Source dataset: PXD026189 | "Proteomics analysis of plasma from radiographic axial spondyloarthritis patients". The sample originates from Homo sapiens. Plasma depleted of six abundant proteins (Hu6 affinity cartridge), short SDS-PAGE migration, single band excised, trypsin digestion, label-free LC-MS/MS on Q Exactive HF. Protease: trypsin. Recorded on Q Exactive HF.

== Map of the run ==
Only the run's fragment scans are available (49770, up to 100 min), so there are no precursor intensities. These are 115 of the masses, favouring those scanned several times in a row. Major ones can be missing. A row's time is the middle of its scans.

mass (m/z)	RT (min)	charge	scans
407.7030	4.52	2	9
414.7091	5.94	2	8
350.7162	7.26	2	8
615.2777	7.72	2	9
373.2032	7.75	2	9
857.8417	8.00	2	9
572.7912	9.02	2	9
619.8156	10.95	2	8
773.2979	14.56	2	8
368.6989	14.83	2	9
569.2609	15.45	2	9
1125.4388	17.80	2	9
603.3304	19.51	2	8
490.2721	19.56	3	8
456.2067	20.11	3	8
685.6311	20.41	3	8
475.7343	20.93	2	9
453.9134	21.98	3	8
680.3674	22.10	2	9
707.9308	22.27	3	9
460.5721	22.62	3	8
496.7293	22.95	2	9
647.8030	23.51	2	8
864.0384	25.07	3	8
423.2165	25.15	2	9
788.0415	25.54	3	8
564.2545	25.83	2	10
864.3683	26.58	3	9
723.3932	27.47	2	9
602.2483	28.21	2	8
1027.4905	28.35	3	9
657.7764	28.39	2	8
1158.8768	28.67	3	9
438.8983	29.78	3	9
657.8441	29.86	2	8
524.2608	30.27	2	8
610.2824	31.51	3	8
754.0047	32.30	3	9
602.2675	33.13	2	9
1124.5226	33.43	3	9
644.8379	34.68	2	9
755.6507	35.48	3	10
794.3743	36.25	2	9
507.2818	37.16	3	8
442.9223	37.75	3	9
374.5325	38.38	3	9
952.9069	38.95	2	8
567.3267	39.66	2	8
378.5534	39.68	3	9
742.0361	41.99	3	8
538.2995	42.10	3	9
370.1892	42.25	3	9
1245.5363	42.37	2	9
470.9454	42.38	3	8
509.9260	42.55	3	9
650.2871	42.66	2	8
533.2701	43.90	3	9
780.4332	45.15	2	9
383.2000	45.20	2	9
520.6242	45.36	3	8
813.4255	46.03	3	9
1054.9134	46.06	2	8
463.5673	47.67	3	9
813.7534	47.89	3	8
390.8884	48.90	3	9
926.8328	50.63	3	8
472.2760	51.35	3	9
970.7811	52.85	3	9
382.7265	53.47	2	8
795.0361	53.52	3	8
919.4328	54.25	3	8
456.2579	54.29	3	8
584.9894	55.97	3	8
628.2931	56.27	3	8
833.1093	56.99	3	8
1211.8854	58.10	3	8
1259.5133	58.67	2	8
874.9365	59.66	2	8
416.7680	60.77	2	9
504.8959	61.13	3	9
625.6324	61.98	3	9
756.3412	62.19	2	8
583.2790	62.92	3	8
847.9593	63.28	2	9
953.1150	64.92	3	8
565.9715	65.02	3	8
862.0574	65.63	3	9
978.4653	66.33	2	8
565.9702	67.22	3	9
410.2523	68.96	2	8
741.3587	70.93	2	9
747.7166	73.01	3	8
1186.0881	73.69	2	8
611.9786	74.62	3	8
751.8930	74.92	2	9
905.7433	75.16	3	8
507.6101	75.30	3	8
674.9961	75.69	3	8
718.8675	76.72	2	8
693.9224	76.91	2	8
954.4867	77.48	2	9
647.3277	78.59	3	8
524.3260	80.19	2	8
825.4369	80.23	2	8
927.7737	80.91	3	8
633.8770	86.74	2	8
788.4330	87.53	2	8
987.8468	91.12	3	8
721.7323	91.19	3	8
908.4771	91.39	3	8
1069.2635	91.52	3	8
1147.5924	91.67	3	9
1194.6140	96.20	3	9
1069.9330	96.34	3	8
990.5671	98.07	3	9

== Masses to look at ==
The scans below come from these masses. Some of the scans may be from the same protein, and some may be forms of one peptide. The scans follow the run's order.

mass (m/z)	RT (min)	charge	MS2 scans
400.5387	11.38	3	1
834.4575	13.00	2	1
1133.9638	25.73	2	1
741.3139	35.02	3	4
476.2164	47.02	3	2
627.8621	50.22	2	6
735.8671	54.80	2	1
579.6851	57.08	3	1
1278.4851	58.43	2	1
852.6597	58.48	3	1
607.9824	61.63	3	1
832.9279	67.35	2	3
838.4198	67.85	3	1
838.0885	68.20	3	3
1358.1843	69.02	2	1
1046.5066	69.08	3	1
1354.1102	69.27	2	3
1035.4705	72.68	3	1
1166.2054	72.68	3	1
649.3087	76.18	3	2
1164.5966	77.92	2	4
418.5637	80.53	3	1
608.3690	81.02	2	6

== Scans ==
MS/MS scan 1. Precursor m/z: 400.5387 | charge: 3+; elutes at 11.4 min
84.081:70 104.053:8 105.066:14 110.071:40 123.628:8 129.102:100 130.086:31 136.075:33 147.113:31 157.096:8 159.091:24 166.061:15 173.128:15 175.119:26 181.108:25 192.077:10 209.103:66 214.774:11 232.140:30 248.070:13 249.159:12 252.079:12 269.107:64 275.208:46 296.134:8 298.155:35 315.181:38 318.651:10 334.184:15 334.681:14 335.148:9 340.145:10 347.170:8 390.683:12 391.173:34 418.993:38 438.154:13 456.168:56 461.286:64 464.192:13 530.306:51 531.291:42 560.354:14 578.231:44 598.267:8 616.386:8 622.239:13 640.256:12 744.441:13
Identified fragments: {"y1+ +K": 147.113, "y2+ +K": 275.208, "y3+ +W": 461.286, "y4+ +V": 560.354, "y6+ +PS": 744.441, "b2+ +AH": 209.103, "b3+ +S": 296.134, "b4+ +C[+57.0215]": 456.168, "b6+ +PS": 640.256, "y1-H2O+": 129.102, "y1-NH3+": 130.086, "b4-H2O+": 438.154, "b6-H2O+": 622.239, "a2+": 181.108, "K-NH3 immonium": 84.081, "H immonium": 110.071, "W immonium": 159.091}
ID: AHSC[+57.0215]PSVWKK
Confidence: 99%
Source protein: Vitamin K-dependent protein S (PROS1, P07225)

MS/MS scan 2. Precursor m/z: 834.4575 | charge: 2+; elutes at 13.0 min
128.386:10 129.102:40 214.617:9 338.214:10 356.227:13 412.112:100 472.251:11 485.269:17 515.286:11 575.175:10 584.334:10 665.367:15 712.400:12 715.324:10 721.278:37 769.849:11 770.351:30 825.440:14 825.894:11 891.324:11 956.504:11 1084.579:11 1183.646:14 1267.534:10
Identified fragments: {"y4+": 472.251, "y6+ +NE": 715.324, "y8+ +LK": 956.504, "y9+ +Q": 1084.579, "y10+ +V": 1183.646, "b4+": 356.227, "b5+ +E": 485.269, "b6+ +V": 584.334, "b7+ +Q": 712.400, "y1-H2O+": 129.102, "b4-H2O+": 338.214, "precursor-H2O++": 825.440}
ID: GGKIEVQLKNEHTSK
Confidence: 90%
Source protein: Vitamin K-dependent protein S (PROS1, P07225)

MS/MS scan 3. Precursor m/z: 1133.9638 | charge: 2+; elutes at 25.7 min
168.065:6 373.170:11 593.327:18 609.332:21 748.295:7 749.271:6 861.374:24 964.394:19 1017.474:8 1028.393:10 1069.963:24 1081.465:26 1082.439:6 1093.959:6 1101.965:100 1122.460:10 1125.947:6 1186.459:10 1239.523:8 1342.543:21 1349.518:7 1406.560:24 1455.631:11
Identified fragments: {"y9+": 1028.393, "y11+ +SA": 1186.459, "y12+ +Y": 1349.518, "y13+ +G": 1406.560, "b3+ +KED": 373.170, "b6+ +SC[+57.0215]Q": 748.295, "b7+ +L": 861.374, "b9+ +GY": 1081.465, "b11+ +SA": 1239.523, "y9-CH4SO+": 964.394, "y11-CH4SO+": 1122.460, "y13-CH4SO+": 1342.543, "y14-CH4SO+": 1455.631, "precursor-CH4SO++": 1101.965}
ID: KEDSC[+57.0215]QLGYSAGPC[+57.0215]M[+15.9949]GM[+15.9949]TSR
Confidence: 90%
Source protein: Protein AMBP (AMBP, P02760)

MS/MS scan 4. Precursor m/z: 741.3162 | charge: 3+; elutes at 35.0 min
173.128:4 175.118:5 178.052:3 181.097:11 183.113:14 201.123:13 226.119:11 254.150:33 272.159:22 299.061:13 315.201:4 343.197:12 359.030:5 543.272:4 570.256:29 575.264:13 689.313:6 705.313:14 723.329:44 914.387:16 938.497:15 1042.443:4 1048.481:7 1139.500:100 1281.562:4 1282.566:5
Identified fragments: -
ID: not identified

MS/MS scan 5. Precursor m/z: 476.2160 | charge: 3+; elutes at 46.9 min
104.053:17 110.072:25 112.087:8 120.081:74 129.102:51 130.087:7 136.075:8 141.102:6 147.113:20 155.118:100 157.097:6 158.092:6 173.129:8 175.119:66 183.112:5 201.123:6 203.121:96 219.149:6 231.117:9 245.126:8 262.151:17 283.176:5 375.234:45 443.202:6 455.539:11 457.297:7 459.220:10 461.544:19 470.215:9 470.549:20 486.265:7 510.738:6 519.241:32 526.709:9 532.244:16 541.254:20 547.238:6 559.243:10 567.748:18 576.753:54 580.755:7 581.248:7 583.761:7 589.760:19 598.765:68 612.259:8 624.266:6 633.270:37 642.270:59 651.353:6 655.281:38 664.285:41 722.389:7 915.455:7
Identified fragments: {"y1+ +R": 175.119, "y2+ +S": 262.151, "y3+ +L": 375.234, "y5+ +FE": 651.353, "y7+ +YT": 915.455, "y9++ +D[+37.9469]K": 598.765, "y10++ +M": 664.285, "b2+ +VM": 231.117, "b8++": 526.709, "y1-NH3+": 158.092, "y2-NH3+": 245.126, "y4-H2O+": 486.265, "y9-H2O++": 589.760, "y10-H2O++": 655.281, "a2+": 203.121, "precursor-H2O+++": 470.215, "precursor-NH3+++": 470.549, "internal LS-CO": 173.129, "internal LS-H2O": 183.112, "internal LS": 201.123, "M immonium": 104.053, "R-NH3 immonium": 112.087, "F immonium": 120.081, "Y immonium": 136.075}
ID: VMDKYTFELSR with a calcium ion in place of two protons (+37.947 Da); the site is not settled
Confidence: 90%
Source protein: Vitamin D-binding protein (GC, P02774)

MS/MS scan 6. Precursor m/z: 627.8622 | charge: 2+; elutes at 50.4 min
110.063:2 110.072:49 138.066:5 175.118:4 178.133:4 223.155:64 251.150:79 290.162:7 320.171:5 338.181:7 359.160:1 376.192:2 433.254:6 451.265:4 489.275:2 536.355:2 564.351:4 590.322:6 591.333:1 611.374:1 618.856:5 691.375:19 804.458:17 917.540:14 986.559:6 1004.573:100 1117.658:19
Identified fragments: {"y1+ +R": 175.118, "y3+ +SN": 376.192, "y4+ +L": 489.275, "y5+ +T": 590.322, "y6+ +T": 691.375, "y7+ +L": 804.458, "y8+ +L": 917.540, "y9+ +S": 1004.573, "y10+ +L": 1117.658, "b2+ +HL": 251.150, "b3+ +S": 338.181, "b4+ +L": 451.265, "b5+ +L": 564.351, "y9-H2O+": 986.559, "b3-H2O+": 320.171, "b4-H2O+": 433.254, "a2+": 223.155, "a5+": 536.355, "precursor-H2O++": 618.856, "H immonium": 110.072}
ID: HLSLLTTLSNR
Confidence: 99%
Source protein: Vitamin D-binding protein (GC, P02774)

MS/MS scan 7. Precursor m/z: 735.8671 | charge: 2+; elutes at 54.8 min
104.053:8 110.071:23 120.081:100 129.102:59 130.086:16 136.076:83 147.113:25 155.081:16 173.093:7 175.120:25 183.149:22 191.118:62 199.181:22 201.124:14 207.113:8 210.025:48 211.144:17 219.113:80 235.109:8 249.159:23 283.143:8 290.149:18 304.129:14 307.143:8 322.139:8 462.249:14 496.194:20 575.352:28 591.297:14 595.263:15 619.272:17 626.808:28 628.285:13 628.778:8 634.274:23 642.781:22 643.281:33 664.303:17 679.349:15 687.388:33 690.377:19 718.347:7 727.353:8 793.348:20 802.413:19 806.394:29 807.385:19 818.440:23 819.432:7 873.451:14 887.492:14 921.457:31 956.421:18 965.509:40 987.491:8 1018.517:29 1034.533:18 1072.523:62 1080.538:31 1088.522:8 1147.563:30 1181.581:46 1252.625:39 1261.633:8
Identified fragments: {"y1+ +K": 147.113, "y6+": 575.352, "y7+ +D": 690.377, "y8+ +Q": 818.440, "y9+ +F": 965.509, "y10+ +D": 1080.538, "y11+ +T": 1181.581, "y11++": 591.297, "y12+ +A": 1252.625, "y12++": 626.808, "b2+ +AF": 219.113, "b3+ +A": 290.149, "y1-H2O+": 129.102, "y1-NH3+": 130.086, "a2+": 191.118, "precursor-NH3++": 727.353, "F immonium": 120.081}
ID: AFATDFQDSAAAKK
Confidence: 99%
Source protein: Alpha-1-antichymotrypsin (SERPINA3, P01011)

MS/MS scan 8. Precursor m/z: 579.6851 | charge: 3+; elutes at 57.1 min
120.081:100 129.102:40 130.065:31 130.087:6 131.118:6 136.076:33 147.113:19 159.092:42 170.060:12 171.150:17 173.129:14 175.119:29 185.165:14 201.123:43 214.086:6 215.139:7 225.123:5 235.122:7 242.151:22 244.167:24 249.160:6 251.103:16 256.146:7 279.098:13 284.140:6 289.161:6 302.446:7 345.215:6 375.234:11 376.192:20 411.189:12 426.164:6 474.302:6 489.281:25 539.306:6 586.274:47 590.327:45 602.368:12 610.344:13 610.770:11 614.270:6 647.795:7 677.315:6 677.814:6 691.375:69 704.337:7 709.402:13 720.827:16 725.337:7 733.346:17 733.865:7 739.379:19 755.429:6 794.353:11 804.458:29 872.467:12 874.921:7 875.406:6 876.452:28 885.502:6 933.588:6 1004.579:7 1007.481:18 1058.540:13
Relative to scan 6, the neutral mass is about 482.32 Da heavier. Recurring here: scan 6's y1+, y3+, y4+, y5+, y6+, y7+ and y9+. Shifted by that mass: scan 6's b4+ to 933.588 (b8+ here).
Identified fragments: {"y1+ +R": 175.119, "y2+ +N": 289.161, "y3+ +S": 376.192, "y4+ +L": 489.281, "y5+ +T": 590.327, "y6+ +T": 691.375, "y7+ +L": 804.458, "y9+ +SL": 1004.579, "b2+ +LQ": 242.151, "b8+": 933.588, "b2-NH3+": 225.123}
ID: LQLKHLSLLTTLSNR
Confidence: 99%
Source protein: Vitamin D-binding protein (GC, P02774)

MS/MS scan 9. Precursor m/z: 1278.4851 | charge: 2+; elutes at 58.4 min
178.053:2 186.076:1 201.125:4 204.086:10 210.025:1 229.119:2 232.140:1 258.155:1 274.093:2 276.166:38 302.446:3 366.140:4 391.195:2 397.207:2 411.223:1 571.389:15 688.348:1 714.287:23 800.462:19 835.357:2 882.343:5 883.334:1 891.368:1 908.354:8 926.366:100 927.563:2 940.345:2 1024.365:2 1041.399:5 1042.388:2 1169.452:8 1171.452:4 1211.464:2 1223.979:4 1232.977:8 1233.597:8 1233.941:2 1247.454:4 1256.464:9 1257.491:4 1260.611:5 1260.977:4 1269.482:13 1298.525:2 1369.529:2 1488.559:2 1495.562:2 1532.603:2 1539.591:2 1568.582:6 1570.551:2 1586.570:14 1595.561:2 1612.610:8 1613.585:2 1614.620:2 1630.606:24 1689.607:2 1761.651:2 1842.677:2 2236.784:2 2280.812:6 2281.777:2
Identified fragments: {"y2+ +TR": 276.166, "y3+ +D": 391.195, "y5+ +C[+57.0215]Y": 714.287, "y7+ +PD": 926.366, "y8+ +D": 1041.399, "y10+ +GA": 1169.452, "y12+ +AE": 1369.529, "y14+ +C[+57.0215]C[+57.0215]": 1689.607, "b3+ +E[+37.9469]VV": 366.140, "b15+": 1630.606, "b17+ +PD": 1842.677, "b20+ +C[+57.0215]YD": 2280.812, "y2-H2O+": 258.155, "y7-H2O+": 908.354, "y8-NH3+": 1024.365, "b15-H2O+": 1612.610, "precursor-H2O++": 1269.482, "internal SL": 201.125}
ID: EVVSLTEAC[+57.0215]C[+57.0215]AEGADPDC[+57.0215]YDTR, carrying a calcium ion in place of two protons (+37.947 Da) at an undetermined site
Confidence: 40%
Source protein: Vitamin D-binding protein (GC, P02774), if the peptide is right

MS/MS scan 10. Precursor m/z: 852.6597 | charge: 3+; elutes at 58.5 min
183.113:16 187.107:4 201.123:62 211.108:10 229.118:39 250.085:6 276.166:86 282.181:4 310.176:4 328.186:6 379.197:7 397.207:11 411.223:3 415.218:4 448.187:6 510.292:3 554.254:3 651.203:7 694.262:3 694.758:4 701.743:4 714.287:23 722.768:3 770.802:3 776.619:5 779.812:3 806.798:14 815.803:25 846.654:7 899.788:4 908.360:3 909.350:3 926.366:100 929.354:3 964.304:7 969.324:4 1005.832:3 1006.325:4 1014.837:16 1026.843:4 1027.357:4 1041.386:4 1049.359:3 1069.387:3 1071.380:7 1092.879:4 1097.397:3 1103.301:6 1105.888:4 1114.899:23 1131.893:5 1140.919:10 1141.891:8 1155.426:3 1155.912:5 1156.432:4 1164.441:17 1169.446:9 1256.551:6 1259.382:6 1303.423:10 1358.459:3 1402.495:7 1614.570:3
Identified fragments: {"y2+ +TR": 276.166, "y4+ +YD": 554.254, "y5+ +C[+57.0215]": 714.287, "y7+ +PD": 926.366, "y8+ +D": 1041.386, "y10+ +GA": 1169.446, "y15++": 899.788, "y16++ +E": 964.304, "y17++ +T": 1014.837, "y18++ +L": 1071.380, "y19++ +S": 1114.899, "y20++ +V": 1164.441, "y20+++": 776.619, "b2+ +EV": 229.118, "b3+ +V": 328.186, "b4+ +S": 415.218, "y7-H2O+": 908.360, "y7-NH3+": 909.350, "y17-H2O++": 1005.832, "y17-NH3++": 1006.325, "y19-H2O++": 1105.888, "y20-H2O++": 1155.426, "y20-NH3++": 1155.912, "b2-H2O+": 211.108, "b3-H2O+": 310.176, "b4-H2O+": 397.207, "b5-H2O+": 510.292, "a2+": 201.123, "precursor-H2O+++": 846.654, "internal VS": 187.107, "internal PDC[+57.0215]YD": 651.203}
ID: EVVSLTEAC[+57.0215]C[+57.0215]AEGADPDC[+57.0215]YDTR + a calcium ion in place of two protons (+37.947 Da) (site open)
Confidence: 90%
Source protein: Vitamin D-binding protein (GC, P02774)

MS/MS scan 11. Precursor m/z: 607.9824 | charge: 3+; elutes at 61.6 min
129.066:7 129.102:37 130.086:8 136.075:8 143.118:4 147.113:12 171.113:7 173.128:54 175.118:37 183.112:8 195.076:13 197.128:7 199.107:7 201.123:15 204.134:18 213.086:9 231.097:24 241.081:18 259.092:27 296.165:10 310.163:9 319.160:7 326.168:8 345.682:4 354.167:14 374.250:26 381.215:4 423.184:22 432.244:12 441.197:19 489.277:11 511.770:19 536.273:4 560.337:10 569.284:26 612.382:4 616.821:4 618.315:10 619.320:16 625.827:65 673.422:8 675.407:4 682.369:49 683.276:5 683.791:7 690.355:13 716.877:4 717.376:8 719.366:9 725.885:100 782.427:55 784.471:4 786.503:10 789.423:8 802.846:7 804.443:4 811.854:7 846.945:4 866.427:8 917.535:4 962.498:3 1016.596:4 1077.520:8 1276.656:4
Identified fragments: {"y1+ +R": 175.118, "y3+ +AK": 374.250, "y4+ +D": 489.277, "y5+ +E": 618.315, "y6+ +T": 719.366, "y7+ +F": 866.427, "y8++ +R": 511.770, "y9++ +D": 569.284, "y10++ +L": 625.827, "y11++ +L": 682.369, "y12++ +S": 725.885, "y13++ +L": 782.427, "y14++ +Q[+0.9840]": 846.945, "b2+ +EQ[+0.9840]": 259.092, "y10-H2O++": 616.821, "y12-H2O++": 716.877, "y12-NH3++": 717.376, "b2-H2O+": 241.081, "b3-H2O+": 354.167, "b4-H2O+": 441.197, "a2+": 231.097, "internal LS-CO": 173.128, "internal LS-H2O": 183.112, "internal LS": 201.123}
ID: EQ[+0.9840]LSLLDRFTEDAKR
Confidence: 99%
Source protein: Alpha-1-antichymotrypsin (SERPINA3, P01011)

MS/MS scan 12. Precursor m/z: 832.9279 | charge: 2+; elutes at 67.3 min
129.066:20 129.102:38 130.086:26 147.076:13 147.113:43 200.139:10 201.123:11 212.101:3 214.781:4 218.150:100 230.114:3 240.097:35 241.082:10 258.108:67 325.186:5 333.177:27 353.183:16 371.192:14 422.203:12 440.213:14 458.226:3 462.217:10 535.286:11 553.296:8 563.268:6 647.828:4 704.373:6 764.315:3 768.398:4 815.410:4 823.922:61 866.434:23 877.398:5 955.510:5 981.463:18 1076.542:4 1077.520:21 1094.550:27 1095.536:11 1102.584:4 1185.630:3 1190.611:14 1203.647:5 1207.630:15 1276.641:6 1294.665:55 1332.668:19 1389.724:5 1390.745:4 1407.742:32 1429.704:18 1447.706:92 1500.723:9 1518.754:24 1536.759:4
Identified fragments: {"y1+ +K": 147.113, "y2+ +A": 218.150, "y3+ +D": 333.177, "y4+ +E": 462.217, "y5+ +T": 563.268, "y7+ +RF": 866.434, "y8+ +D": 981.463, "y9+ +L": 1094.550, "y10+ +L": 1207.630, "y11+ +S": 1294.665, "y11++": 647.828, "y12+ +L": 1407.742, "y12++": 704.373, "y13++ +Q": 768.398, "b2+ +EQ": 258.108, "b3+ +L": 371.192, "b4+ +S": 458.226, "b8+": 955.510, "b9+ +F": 1102.584, "b10+ +T": 1203.647, "b11+ +E": 1332.668, "b12+ +D": 1447.706, "b13+ +A": 1518.754, "y1-H2O+": 129.102, "y1-NH3+": 130.086, "y2-H2O+": 200.139, "y2-NH3+": 201.123, "y9-H2O+": 1076.542, "y9-NH3+": 1077.520, "y10-NH3+": 1190.611, "y11-H2O+": 1276.641, "y12-H2O+": 1389.724, "y12-NH3+": 1390.745, "b2-H2O+": 240.097, "b2-NH3+": 241.082, "b3-H2O+": 353.183, "b4-H2O+": 440.213, "b5-H2O+": 553.296, "b10-H2O+": 1185.630, "b12-H2O+": 1429.704, "b13-H2O+": 1500.723, "a2+": 230.114, "precursor-H2O++": 823.922}
ID: EQLSLLDRFTEDAK
Confidence: 99%
Source protein: Alpha-1-antichymotrypsin (SERPINA3, P01011)

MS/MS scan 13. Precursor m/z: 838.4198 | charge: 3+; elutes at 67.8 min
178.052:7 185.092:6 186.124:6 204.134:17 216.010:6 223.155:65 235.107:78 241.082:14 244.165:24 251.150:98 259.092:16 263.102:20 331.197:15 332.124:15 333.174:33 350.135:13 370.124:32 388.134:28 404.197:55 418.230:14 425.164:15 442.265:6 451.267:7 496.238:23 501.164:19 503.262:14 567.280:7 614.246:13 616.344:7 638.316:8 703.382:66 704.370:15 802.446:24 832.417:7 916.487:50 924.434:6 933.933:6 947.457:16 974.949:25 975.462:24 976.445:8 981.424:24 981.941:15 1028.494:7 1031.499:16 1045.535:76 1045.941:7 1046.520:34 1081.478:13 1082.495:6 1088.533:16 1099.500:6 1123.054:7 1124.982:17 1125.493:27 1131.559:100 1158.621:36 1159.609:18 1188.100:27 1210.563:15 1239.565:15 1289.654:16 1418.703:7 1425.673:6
Identified fragments: {"y3+ +GEK": 333.174, "y4+ +Y": 496.238, "y5+ +A": 567.280, "y6+ +A": 638.316, "y16++": 924.434, "y17++ +T": 974.949, "y18++ +L": 1031.499, "y20++ +SL": 1131.559, "y21++ +L": 1188.100, "b2+ +HL": 251.150, "b4+ +SL": 451.267, "y20-NH3++": 1123.054, "a2+": 223.155, "precursor-NH3+++": 832.417, "internal YGE-H2O": 332.124, "internal YGE": 350.135}
ID: HLSLLTTLSN[+0.9840]RVC[+57.0215]SQYAAYGEK at M+1
Confidence: 55%
Other contenders: HLSLLTTLSNRVC[+57.0215]SQ[+0.9840]YAAYGEK at M+1, probability 20%
Source protein: Vitamin D-binding protein (GC, P02774), if the peptide is right

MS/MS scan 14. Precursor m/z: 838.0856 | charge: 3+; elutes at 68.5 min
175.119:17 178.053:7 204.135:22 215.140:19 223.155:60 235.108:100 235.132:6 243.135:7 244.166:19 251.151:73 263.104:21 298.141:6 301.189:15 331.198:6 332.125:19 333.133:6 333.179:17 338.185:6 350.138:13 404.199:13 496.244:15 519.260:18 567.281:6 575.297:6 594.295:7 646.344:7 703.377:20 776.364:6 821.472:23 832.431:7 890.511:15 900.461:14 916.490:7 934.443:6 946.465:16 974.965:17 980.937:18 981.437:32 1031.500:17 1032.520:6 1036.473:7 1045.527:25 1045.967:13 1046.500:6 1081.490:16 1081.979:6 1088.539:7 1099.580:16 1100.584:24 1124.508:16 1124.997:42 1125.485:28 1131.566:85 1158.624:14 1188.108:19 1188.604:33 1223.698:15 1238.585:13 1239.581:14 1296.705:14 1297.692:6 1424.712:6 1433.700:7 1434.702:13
Identified fragments: {"y3+ +GEK": 333.179, "y4+ +Y": 496.244, "y5+ +A": 567.281, "y17++": 974.965, "y18++ +L": 1031.500, "y20++ +SL": 1131.566, "y21++ +L": 1188.108, "b2+ +HL": 251.151, "b3+ +S": 338.185, "a2+": 223.155, "internal YGE-H2O": 332.125, "internal YGE": 350.138, "y21++ isotope": 1188.604}
ID: HLSLLTTLSNRVC[+57.0215]SQ[+0.9840]YAAYGEK
Confidence: 55%
Other contenders: HLSLLTTLSN[+0.9840]RVC[+57.0215]SQYAAYGEK, probability 30%
Localization is not certain.
Source protein: Vitamin D-binding protein (GC, P02774)

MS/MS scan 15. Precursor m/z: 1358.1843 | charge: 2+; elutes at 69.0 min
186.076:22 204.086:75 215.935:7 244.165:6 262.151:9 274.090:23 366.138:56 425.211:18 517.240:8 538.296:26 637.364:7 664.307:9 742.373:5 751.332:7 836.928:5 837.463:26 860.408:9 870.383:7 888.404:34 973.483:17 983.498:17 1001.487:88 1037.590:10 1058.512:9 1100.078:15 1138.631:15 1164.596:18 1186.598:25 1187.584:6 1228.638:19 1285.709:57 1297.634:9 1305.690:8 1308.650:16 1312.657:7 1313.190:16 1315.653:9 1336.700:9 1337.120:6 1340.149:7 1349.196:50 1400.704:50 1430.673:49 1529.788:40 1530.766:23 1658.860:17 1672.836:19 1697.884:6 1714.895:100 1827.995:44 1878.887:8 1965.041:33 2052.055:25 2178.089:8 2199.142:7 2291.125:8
Identified fragments: {"y2+ +SR": 262.151, "y3+ +Y": 425.211, "y4+ +L": 538.296, "y5+ +V": 637.364, "y9+": 1037.590, "y10+ +T": 1138.631, "y11+ +F": 1285.709, "y13+ +ED": 1529.788, "y15+ +GK": 1714.895, "y16+ +L": 1827.995, "y17+ +H": 1965.041, "y18+ +S": 2052.055, "y19+ +F": 2199.142, "y19++": 1100.078, "y20++ +E": 1164.596, "y21++ +K": 1228.638, "y22++ +C[+57.0215]": 1308.650, "b4+": 517.240, "b5+ +F": 664.307, "b6+ +S": 751.332, "b7+ +H": 888.404, "b8+ +L": 1001.487, "b9+ +G": 1058.512, "b10+ +K": 1186.598, "b11+ +E": 1315.653, "b12+ +D": 1430.673, "b16+": 1878.887, "b19+ +SLV": 2178.089, "y15-NH3+": 1697.884, "b7-H2O+": 870.383, "b11-H2O+": 1297.634, "a7+": 860.408, "a8+": 973.483, "precursor-H2O++": 1349.196}
ID: VC[+57.0215]KEFSHLGKEDFTSLSLVLYSR
Confidence: 90%
Source protein: Vitamin D-binding protein (GC, P02774)

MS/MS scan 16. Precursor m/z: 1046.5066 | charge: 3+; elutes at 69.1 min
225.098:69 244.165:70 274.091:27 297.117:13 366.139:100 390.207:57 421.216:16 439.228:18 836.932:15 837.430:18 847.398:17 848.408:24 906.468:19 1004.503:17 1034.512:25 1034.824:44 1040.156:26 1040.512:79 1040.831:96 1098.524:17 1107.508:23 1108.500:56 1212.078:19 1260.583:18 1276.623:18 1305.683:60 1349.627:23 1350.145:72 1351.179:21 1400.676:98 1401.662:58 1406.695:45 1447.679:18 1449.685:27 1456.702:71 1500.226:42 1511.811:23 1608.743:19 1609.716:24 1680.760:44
Identified fragments: {"y3+ +NTR": 390.207, "y8+": 1004.503, "y13++": 848.408, "y18++": 1098.524, "y20++ +NL": 1212.078, "y21++ +E": 1276.623, "y22++ +F": 1350.145, "y23++ +I": 1406.695, "b2+ +HS": 225.098, "b4+ +TI": 439.228, "b21++": 1260.583, "b4-H2O+": 421.216, "precursor-H2O+++": 1040.512, "precursor-NH3+++": 1040.831}
ID: HSTIFENLAN[+0.9840]KADRDQYELLC[+57.0215]LDNTR
Confidence: 70%
Other contenders: HSTIFENLANKADRDQ[+0.9840]YELLC[+57.0215]LDNTR, probability 5%
Localization is not certain.
Source protein: Serotransferrin (TF, P02787), if the peptide is right

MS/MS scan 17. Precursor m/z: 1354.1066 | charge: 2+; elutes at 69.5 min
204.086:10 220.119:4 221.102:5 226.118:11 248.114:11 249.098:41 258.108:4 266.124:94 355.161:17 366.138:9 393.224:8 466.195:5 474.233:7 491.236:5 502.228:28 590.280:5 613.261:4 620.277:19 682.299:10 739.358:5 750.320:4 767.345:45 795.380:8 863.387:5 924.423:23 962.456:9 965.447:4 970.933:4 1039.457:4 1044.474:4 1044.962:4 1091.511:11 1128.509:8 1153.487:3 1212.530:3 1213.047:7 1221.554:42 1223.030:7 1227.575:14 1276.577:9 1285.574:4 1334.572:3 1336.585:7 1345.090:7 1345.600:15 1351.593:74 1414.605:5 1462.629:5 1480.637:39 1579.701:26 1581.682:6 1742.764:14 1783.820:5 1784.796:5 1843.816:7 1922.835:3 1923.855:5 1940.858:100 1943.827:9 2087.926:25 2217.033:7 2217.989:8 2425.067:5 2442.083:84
Identified fragments: {"y3+ +AFR": 393.224, "y5+ +C[+57.0215]E": 682.299, "y6+ +I": 795.380, "y7+ +E": 924.423, "y8+ +D": 1039.457, "y9+ +N": 1153.487, "y11+ +PT": 1351.593, "y12+ +E": 1480.637, "y13+ +V": 1579.701, "y14+ +Y": 1742.764, "y15+ +T": 1843.816, "y16+ +P": 1940.858, "y16++": 970.933, "y17+ +F": 2087.926, "y17++": 1044.474, "y20+ +PQE": 2442.083, "y20++": 1221.554, "y21++ +Q": 1285.574, "b2+ +HQ": 266.124, "b4+ +PQ": 491.236, "b5+ +E": 620.277, "b6+ +F": 767.345, "b8+ +PT": 965.447, "b9+ +Y": 1128.509, "b10+ +V": 1227.575, "y11-NH3+": 1334.572, "y12-H2O+": 1462.629, "y16-H2O+": 1922.835, "y16-NH3+": 1923.855, "y20-NH3+": 2425.067, "y20-H2O++": 1212.530, "y20-NH3++": 1213.047, "y21-H2O++": 1276.577, "b2-H2O+": 248.114, "b2-NH3+": 249.098, "b6-NH3+": 750.320, "precursor-H2O++": 1345.090, "precursor-NH3++": 1345.600, "internal QP": 226.118, "internal QE": 258.108, "internal PQE": 355.161, "internal PQEF": 502.228, "internal PTYVE": 590.280}
ID: HQPQEFPTYVEPTNDEIC[+57.0215]EAFR
Confidence: 99%
Source protein: Vitamin D-binding protein (GC, P02774)

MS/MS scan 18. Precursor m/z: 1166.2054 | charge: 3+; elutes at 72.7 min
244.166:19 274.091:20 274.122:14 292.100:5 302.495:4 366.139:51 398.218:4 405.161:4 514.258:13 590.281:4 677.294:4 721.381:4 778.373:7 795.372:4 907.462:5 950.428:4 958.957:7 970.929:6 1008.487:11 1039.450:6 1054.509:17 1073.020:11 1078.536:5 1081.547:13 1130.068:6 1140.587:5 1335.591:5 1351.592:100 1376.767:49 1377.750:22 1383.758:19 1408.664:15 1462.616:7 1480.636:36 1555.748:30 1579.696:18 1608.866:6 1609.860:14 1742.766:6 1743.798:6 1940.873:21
Identified fragments: {"y6+": 795.372, "y8+ +DE": 1039.450, "y11+ +PTN": 1351.592, "y12+ +E": 1480.636, "y13+ +V": 1579.696, "y14+ +Y": 1742.766, "y16+ +PT": 1940.873, "y16++": 970.929, "b2+ +LC[+57.0215]": 274.122, "b3+ +M": 405.161, "b9+": 1054.509, "b12+ +PQE": 1408.664, "b13+ +F": 1555.748, "b13++": 778.373, "b16++ +PTY": 958.957, "b17++ +V": 1008.487, "b18++ +E": 1073.020, "y12-H2O+": 1462.616, "b8-H2O+": 907.462, "b16-NH3++": 950.428, "internal PTYVE": 590.281}
ID: LC[+57.0215]MAALKHQ[+0.9840]PQEFPTYVEPTNDEIC[+57.0215]EAFR at M+1
Confidence: 90%
Source protein: Vitamin D-binding protein (GC, P02774)

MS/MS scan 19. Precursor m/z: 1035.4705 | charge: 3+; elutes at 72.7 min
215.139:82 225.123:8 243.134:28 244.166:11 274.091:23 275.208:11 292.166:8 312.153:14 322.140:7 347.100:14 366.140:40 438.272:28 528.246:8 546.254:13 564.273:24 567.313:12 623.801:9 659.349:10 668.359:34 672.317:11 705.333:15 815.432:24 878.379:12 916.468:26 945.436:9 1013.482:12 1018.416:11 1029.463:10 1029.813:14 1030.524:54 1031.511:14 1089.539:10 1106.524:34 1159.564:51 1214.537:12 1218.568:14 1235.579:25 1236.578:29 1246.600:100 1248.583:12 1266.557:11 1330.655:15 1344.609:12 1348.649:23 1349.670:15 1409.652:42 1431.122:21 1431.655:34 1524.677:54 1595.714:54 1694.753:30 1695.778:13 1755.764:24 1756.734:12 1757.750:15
Identified fragments: {"y2+ +KK": 275.208, "y3+ +Y": 438.272, "y4+ +E": 567.313, "y5+ +T": 668.359, "y6+ +F": 815.432, "y7+ +T": 916.468, "y8+ +N": 1030.524, "y9+ +E": 1159.564, "y10+ +S": 1246.600, "y10++": 623.801, "y11+ +Y": 1409.652, "y11++": 705.333, "y12+ +D": 1524.677, "y13+ +A": 1595.714, "y14+ +C[+57.0215]": 1755.764, "y14++": 878.379, "y24++": 1431.122, "b2+ +EL": 243.134, "b5+ +SSF": 564.273, "b10+": 1106.524, "b11+ +E": 1235.579, "b12+ +L": 1348.649, "b15+ +C[+57.0215]AD": 1694.753, "y8-NH3+": 1013.482, "b2-H2O+": 225.123, "b3-H2O+": 312.153, "b5-H2O+": 546.254, "b6-H2O+": 659.349, "b11-NH3+": 1218.568, "b12-H2O+": 1330.655, "a2+": 215.139, "precursor-NH3+++": 1029.463, "internal YK": 292.166, "internal SSF": 322.140, "internal C[+57.0215]AD": 347.100, "b11+ isotope": 1236.578}
ID: ELSSFIDKGQ[+0.9840]ELC[+57.0215]ADYSENTFTEYKK at M+1
Confidence: 90%
Source protein: Vitamin D-binding protein (GC, P02774)

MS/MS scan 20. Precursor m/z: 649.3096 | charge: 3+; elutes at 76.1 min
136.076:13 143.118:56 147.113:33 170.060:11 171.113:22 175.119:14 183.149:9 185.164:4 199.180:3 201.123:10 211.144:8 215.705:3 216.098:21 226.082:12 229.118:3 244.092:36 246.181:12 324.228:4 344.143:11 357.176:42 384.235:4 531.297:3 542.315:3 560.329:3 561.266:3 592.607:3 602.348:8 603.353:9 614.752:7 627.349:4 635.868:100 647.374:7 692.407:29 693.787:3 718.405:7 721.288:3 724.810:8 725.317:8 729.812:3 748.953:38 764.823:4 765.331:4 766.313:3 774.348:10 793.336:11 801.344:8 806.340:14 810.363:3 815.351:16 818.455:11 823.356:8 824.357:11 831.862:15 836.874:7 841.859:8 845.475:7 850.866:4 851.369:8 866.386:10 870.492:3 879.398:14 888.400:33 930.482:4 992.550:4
Identified fragments: {"y1+ +K": 147.113, "y2+ +V": 246.181, "y6+": 560.329, "y7+ +S": 647.374, "y8+ +A": 718.405, "y14++": 724.810, "y15++ +V": 774.348, "y16++ +D": 831.862, "y17++ +L": 888.400, "y17+++": 592.607, "b2+ +AV": 171.113, "y4-NH3++": 201.123, "y10-H2O+": 930.482, "y15-H2O++": 765.331, "y16-NH3++": 823.356, "y17-H2O++": 879.398, "b6-H2O+": 627.349, "a2+": 143.118, "y14++ isotope": 725.317}
ID: AVLDVFEEGTEASAATAVK plus a potassium ion in place of a proton (+37.956 Da), site not determined
Confidence: 90%
Source protein: Alpha-1-antichymotrypsin (SERPINA3, P01011)

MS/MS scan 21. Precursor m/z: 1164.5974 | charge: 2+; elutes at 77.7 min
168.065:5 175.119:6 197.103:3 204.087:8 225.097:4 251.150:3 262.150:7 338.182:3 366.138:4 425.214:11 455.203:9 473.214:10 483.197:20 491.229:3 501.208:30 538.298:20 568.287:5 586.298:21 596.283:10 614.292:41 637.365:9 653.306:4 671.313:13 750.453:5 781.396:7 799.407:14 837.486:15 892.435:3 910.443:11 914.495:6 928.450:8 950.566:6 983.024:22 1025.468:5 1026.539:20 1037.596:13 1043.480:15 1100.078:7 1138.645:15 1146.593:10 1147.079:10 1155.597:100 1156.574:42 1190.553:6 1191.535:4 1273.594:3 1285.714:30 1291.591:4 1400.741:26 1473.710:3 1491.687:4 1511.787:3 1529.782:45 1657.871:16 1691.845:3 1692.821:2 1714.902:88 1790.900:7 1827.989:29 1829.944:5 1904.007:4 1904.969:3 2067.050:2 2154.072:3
Compared with scan 15, the neutral mass is about 387.17 Da lighter. The peaks in common include scan 15's y5+, y9+, y10+, y11+, y13+, y15+, y16+ and y19++. Moved by the same mass: scan 15's b10+ to 799.407 (b7+ here), b12+ to 1043.480 (b9+ here), b19+ to 1790.900 (b16+ here).
Identified fragments: {"y1+ +R": 175.119, "y2+ +S": 262.150, "y3+ +Y": 425.214, "y4+ +L": 538.298, "y5+ +V": 637.365, "y6+ +L": 750.453, "y7+ +S": 837.486, "y8+ +L": 950.566, "y9+ +S": 1037.596, "y10+ +T": 1138.645, "y11+ +F": 1285.714, "y12+ +D": 1400.741, "y13+ +E": 1529.782, "y14+ +K": 1657.871, "y15+ +G": 1714.902, "y16+ +L": 1827.989, "y16++": 914.495, "y17++ +H": 983.024, "y18++ +S": 1026.539, "y19++ +F": 1100.078, "b4+": 501.208, "b5+ +L": 614.292, "b6+ +G": 671.313, "b7+ +K": 799.407, "b8+ +E": 928.450, "b9+ +D": 1043.480, "b10+ +F": 1190.553, "b11+ +T": 1291.591, "b16+": 1790.900, "b18+ +LY": 2067.050, "b19+ +S": 2154.072, "b4-H2O+": 483.197, "b5-H2O+": 596.283, "b6-H2O+": 653.306, "b7-H2O+": 781.396, "b8-H2O+": 910.443, "b9-H2O+": 1025.468, "b11-H2O+": 1273.594, "b13-H2O+": 1473.710, "a4+": 473.214, "a5+": 586.298, "precursor-H2O++": 1155.597, "internal SH-CO": 197.103, "internal SH": 225.097, "internal HL": 251.150, "internal SHL": 338.182}
ID: EFSHLGKEDFTSLSLVLYSR
Confidence: 99%
Source protein: Vitamin D-binding protein (GC, P02774)

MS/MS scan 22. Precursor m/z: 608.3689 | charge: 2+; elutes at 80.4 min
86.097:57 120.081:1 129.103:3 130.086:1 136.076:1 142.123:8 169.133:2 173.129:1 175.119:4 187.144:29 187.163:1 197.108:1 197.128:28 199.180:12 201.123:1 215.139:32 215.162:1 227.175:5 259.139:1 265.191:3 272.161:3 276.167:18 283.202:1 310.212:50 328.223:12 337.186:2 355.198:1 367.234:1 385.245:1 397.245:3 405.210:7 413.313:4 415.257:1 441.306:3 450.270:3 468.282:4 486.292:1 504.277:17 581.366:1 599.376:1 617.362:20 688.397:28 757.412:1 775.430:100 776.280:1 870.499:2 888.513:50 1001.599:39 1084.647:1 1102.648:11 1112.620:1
Identified fragments: {"y1+ +R": 175.119, "y2+ +T": 276.167, "y3+ +E": 405.210, "y4+ +V": 504.277, "y5+ +L": 617.362, "y6+ +A": 688.397, "y7+ +S": 775.430, "y8+ +L": 888.513, "y9+ +L": 1001.599, "y10+ +T": 1102.648, "b2+ +IT": 215.139, "b3+ +L": 328.223, "b4+ +L": 441.306, "b6+ +SA": 599.376, "y2-NH3+": 259.139, "y8-H2O+": 870.499, "b2-H2O+": 197.128, "b3-H2O+": 310.212, "b6-H2O+": 581.366, "a2+": 187.144, "a4+": 413.313, "internal LS-CO": 173.129, "internal LL-CO": 199.180, "internal LS": 201.123, "internal LL": 227.175, "internal LSA": 272.161, "internal LLSA": 385.245, "internal TLLS": 415.257, "L/I immonium": 86.097}
ID: ITLLSALVETR
Confidence: 99%
Source protein: Alpha-1-antichymotrypsin (SERPINA3, P01011)

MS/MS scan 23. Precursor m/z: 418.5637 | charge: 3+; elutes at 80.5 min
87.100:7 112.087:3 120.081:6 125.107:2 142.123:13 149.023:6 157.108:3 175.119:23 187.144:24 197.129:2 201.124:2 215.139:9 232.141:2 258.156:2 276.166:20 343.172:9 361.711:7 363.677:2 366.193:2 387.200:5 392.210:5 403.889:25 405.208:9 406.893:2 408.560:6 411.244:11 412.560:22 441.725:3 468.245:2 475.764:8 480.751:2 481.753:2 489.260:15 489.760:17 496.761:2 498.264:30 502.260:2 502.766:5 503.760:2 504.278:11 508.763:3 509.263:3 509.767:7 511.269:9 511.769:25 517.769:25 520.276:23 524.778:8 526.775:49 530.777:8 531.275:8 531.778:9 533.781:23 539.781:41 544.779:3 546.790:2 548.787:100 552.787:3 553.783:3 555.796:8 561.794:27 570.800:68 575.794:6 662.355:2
Identified fragments: -
ID: no peptide assigned

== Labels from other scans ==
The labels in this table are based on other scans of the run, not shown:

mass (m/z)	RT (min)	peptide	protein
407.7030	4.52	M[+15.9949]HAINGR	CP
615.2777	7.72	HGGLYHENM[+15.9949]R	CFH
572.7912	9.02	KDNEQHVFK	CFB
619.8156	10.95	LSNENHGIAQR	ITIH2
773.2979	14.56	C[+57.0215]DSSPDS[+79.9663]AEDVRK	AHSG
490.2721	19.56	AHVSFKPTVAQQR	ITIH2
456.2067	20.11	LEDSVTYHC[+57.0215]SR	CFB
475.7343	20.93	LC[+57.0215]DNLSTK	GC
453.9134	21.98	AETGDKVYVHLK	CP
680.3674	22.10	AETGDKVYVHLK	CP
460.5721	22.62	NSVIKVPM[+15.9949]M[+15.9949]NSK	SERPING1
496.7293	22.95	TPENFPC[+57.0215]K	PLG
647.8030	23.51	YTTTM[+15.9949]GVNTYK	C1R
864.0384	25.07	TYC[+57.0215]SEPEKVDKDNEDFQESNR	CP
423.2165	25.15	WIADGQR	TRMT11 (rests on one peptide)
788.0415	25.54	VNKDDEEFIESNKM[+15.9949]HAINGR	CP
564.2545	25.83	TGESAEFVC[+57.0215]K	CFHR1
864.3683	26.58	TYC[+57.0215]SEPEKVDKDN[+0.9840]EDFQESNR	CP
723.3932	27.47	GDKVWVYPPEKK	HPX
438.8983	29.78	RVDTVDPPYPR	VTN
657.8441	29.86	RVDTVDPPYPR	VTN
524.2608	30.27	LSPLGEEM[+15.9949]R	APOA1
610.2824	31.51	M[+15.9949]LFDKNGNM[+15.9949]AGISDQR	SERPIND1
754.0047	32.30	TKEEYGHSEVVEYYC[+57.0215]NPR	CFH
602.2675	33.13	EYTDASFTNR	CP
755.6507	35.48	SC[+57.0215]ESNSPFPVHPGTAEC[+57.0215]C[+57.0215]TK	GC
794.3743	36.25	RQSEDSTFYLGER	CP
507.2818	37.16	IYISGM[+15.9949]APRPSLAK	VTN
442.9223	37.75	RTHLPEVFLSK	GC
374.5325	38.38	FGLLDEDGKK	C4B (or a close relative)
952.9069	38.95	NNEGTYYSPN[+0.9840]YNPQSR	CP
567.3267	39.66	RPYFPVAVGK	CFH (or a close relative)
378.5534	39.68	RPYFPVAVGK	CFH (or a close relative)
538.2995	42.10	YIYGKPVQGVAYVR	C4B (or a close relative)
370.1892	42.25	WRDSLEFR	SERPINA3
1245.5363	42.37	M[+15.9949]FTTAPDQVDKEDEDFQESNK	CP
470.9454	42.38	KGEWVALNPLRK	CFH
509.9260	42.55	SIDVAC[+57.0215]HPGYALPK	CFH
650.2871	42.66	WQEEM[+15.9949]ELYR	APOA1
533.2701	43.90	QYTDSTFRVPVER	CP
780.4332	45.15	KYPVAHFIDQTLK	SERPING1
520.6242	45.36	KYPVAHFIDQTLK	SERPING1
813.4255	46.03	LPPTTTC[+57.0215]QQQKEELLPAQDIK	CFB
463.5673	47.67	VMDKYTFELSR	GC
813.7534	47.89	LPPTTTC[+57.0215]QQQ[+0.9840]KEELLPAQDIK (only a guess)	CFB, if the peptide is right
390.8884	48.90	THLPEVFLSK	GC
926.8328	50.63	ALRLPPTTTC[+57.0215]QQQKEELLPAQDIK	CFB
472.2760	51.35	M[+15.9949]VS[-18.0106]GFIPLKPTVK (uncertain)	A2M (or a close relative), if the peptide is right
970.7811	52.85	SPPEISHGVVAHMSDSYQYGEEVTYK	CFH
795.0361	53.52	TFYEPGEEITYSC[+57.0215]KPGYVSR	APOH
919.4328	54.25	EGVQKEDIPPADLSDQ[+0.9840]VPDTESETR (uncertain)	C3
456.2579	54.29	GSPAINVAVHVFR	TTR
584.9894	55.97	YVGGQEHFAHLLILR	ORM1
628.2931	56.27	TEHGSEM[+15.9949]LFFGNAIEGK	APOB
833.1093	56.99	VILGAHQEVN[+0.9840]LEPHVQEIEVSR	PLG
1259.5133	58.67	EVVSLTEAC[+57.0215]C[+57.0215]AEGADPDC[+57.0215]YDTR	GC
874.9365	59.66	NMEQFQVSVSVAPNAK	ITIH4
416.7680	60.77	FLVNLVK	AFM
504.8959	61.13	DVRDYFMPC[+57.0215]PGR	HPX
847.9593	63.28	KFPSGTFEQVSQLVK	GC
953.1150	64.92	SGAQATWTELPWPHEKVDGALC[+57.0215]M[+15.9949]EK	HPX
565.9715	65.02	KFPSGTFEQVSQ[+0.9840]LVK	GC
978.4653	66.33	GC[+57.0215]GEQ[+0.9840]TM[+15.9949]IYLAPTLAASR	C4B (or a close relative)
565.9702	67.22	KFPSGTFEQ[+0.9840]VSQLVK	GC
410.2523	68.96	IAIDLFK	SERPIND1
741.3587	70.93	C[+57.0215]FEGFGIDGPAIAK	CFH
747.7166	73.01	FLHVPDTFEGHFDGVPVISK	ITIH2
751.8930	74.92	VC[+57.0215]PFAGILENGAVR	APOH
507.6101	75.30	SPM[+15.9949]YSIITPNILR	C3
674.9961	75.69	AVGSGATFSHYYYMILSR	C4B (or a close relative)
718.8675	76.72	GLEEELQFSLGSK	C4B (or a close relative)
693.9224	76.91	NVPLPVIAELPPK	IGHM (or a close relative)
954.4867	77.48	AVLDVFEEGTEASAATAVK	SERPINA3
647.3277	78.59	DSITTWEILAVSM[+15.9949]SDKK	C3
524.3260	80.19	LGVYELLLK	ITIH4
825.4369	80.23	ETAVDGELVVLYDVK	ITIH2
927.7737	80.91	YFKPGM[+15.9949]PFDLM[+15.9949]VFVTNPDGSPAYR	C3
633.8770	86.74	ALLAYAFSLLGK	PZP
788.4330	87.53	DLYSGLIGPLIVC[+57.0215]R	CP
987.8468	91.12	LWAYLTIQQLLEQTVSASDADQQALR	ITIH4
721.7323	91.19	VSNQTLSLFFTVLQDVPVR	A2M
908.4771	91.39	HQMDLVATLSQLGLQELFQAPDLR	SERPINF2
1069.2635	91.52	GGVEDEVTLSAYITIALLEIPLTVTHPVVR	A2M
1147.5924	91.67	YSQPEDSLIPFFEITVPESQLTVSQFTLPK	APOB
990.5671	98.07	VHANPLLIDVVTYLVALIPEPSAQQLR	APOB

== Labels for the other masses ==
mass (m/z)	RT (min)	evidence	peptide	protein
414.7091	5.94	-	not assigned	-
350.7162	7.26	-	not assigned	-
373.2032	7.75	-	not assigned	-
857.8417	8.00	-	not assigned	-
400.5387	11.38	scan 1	AHSC[+57.0215]PSVWKK	PROS1
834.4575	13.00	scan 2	GGKIEVQLKNEHTSK	PROS1
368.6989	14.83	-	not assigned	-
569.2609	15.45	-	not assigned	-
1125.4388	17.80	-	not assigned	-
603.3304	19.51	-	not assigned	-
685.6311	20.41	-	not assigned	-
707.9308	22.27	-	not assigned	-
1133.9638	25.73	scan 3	KEDSC[+57.0215]QLGYSAGPC[+57.0215]M[+15.9949]GM[+15.9949]TSR	AMBP
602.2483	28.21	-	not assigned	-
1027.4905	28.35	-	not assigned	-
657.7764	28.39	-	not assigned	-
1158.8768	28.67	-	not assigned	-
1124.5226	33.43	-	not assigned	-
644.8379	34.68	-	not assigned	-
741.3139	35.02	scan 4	not assigned	-
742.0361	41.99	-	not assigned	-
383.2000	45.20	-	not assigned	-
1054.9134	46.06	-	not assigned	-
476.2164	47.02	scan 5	VMDKYTFELSR with a calcium ion in place of two protons (+37.947 Da) (unlocalised)	GC
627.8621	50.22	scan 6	HLSLLTTLSNR	GC
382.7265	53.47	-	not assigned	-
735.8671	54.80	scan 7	AFATDFQDSAAAKK	SERPINA3
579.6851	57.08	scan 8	LQLKHLSLLTTLSNR	GC
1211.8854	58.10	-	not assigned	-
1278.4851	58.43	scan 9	EVVSLTEAC[+57.0215]C[+57.0215]AEGADPDC[+57.0215]YDTR + a calcium ion in place of two protons (+37.947 Da) (site open) (only a guess)	GC, if the peptide is right
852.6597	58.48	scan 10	EVVSLTEAC[+57.0215]C[+57.0215]AEGADPDC[+57.0215]YDTR plus a calcium ion in place of two protons (+37.947 Da), site not determined	GC
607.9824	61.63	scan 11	EQ[+0.9840]LSLLDRFTEDAKR	SERPINA3
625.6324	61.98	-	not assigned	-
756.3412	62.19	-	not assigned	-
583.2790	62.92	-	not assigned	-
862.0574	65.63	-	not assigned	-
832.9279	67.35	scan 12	EQLSLLDRFTEDAK	SERPINA3
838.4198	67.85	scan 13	HLSLLTTLSN[+0.9840]RVC[+57.0215]SQYAAYGEK at M+1 (uncertain)	GC, if the peptide is right
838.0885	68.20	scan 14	HLSLLTTLSNRVC[+57.0215]SQ[+0.9840]YAAYGEK (site uncertain)	GC
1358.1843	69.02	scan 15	VC[+57.0215]KEFSHLGKEDFTSLSLVLYSR	GC
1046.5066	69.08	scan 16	HSTIFENLAN[+0.9840]KADRDQYELLC[+57.0215]LDNTR (uncertain)	TF, if the peptide is right
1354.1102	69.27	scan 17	HQPQEFPTYVEPTNDEIC[+57.0215]EAFR	GC
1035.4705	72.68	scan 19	ELSSFIDKGQ[+0.9840]ELC[+57.0215]ADYSENTFTEYKK at M+1	GC
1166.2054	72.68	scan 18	LC[+57.0215]MAALKHQ[+0.9840]PQEFPTYVEPTNDEIC[+57.0215]EAFR at M+1	GC
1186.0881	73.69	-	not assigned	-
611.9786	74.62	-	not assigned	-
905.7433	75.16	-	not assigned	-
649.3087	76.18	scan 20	AVLDVFEEGTEASAATAVK + a potassium ion in place of a proton (+37.956 Da) (site open)	SERPINA3
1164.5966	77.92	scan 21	EFSHLGKEDFTSLSLVLYSR	GC
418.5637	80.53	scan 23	not assigned	-
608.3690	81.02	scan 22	ITLLSALVETR	SERPINA3
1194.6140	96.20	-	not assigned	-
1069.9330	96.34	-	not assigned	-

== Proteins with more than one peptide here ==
- Scans 1 and 2: 2 peptides of Vitamin K-dependent protein S (PROS1, P07225). These scans cover residues 356-370 and 663-672 of its 676 residues.
- Scans 5, 6, 8, 10, 14, 15, 17, 18, 19 and 21: 10 peptides of Vitamin D-binding protein (GC, P02774). These scans cover residues 28-50, 66-87, 121-149, 204-229, 342-352 and 395-420 of its 474 residues. Scans 9 and 13 may belong here too.
- Scans 7, 11, 12, 20 and 22: 5 peptides of Alpha-1-antichymotrypsin (SERPINA3, P01011). These scans cover residues 145-159, 165-178 and 361-390 of its 423 residues.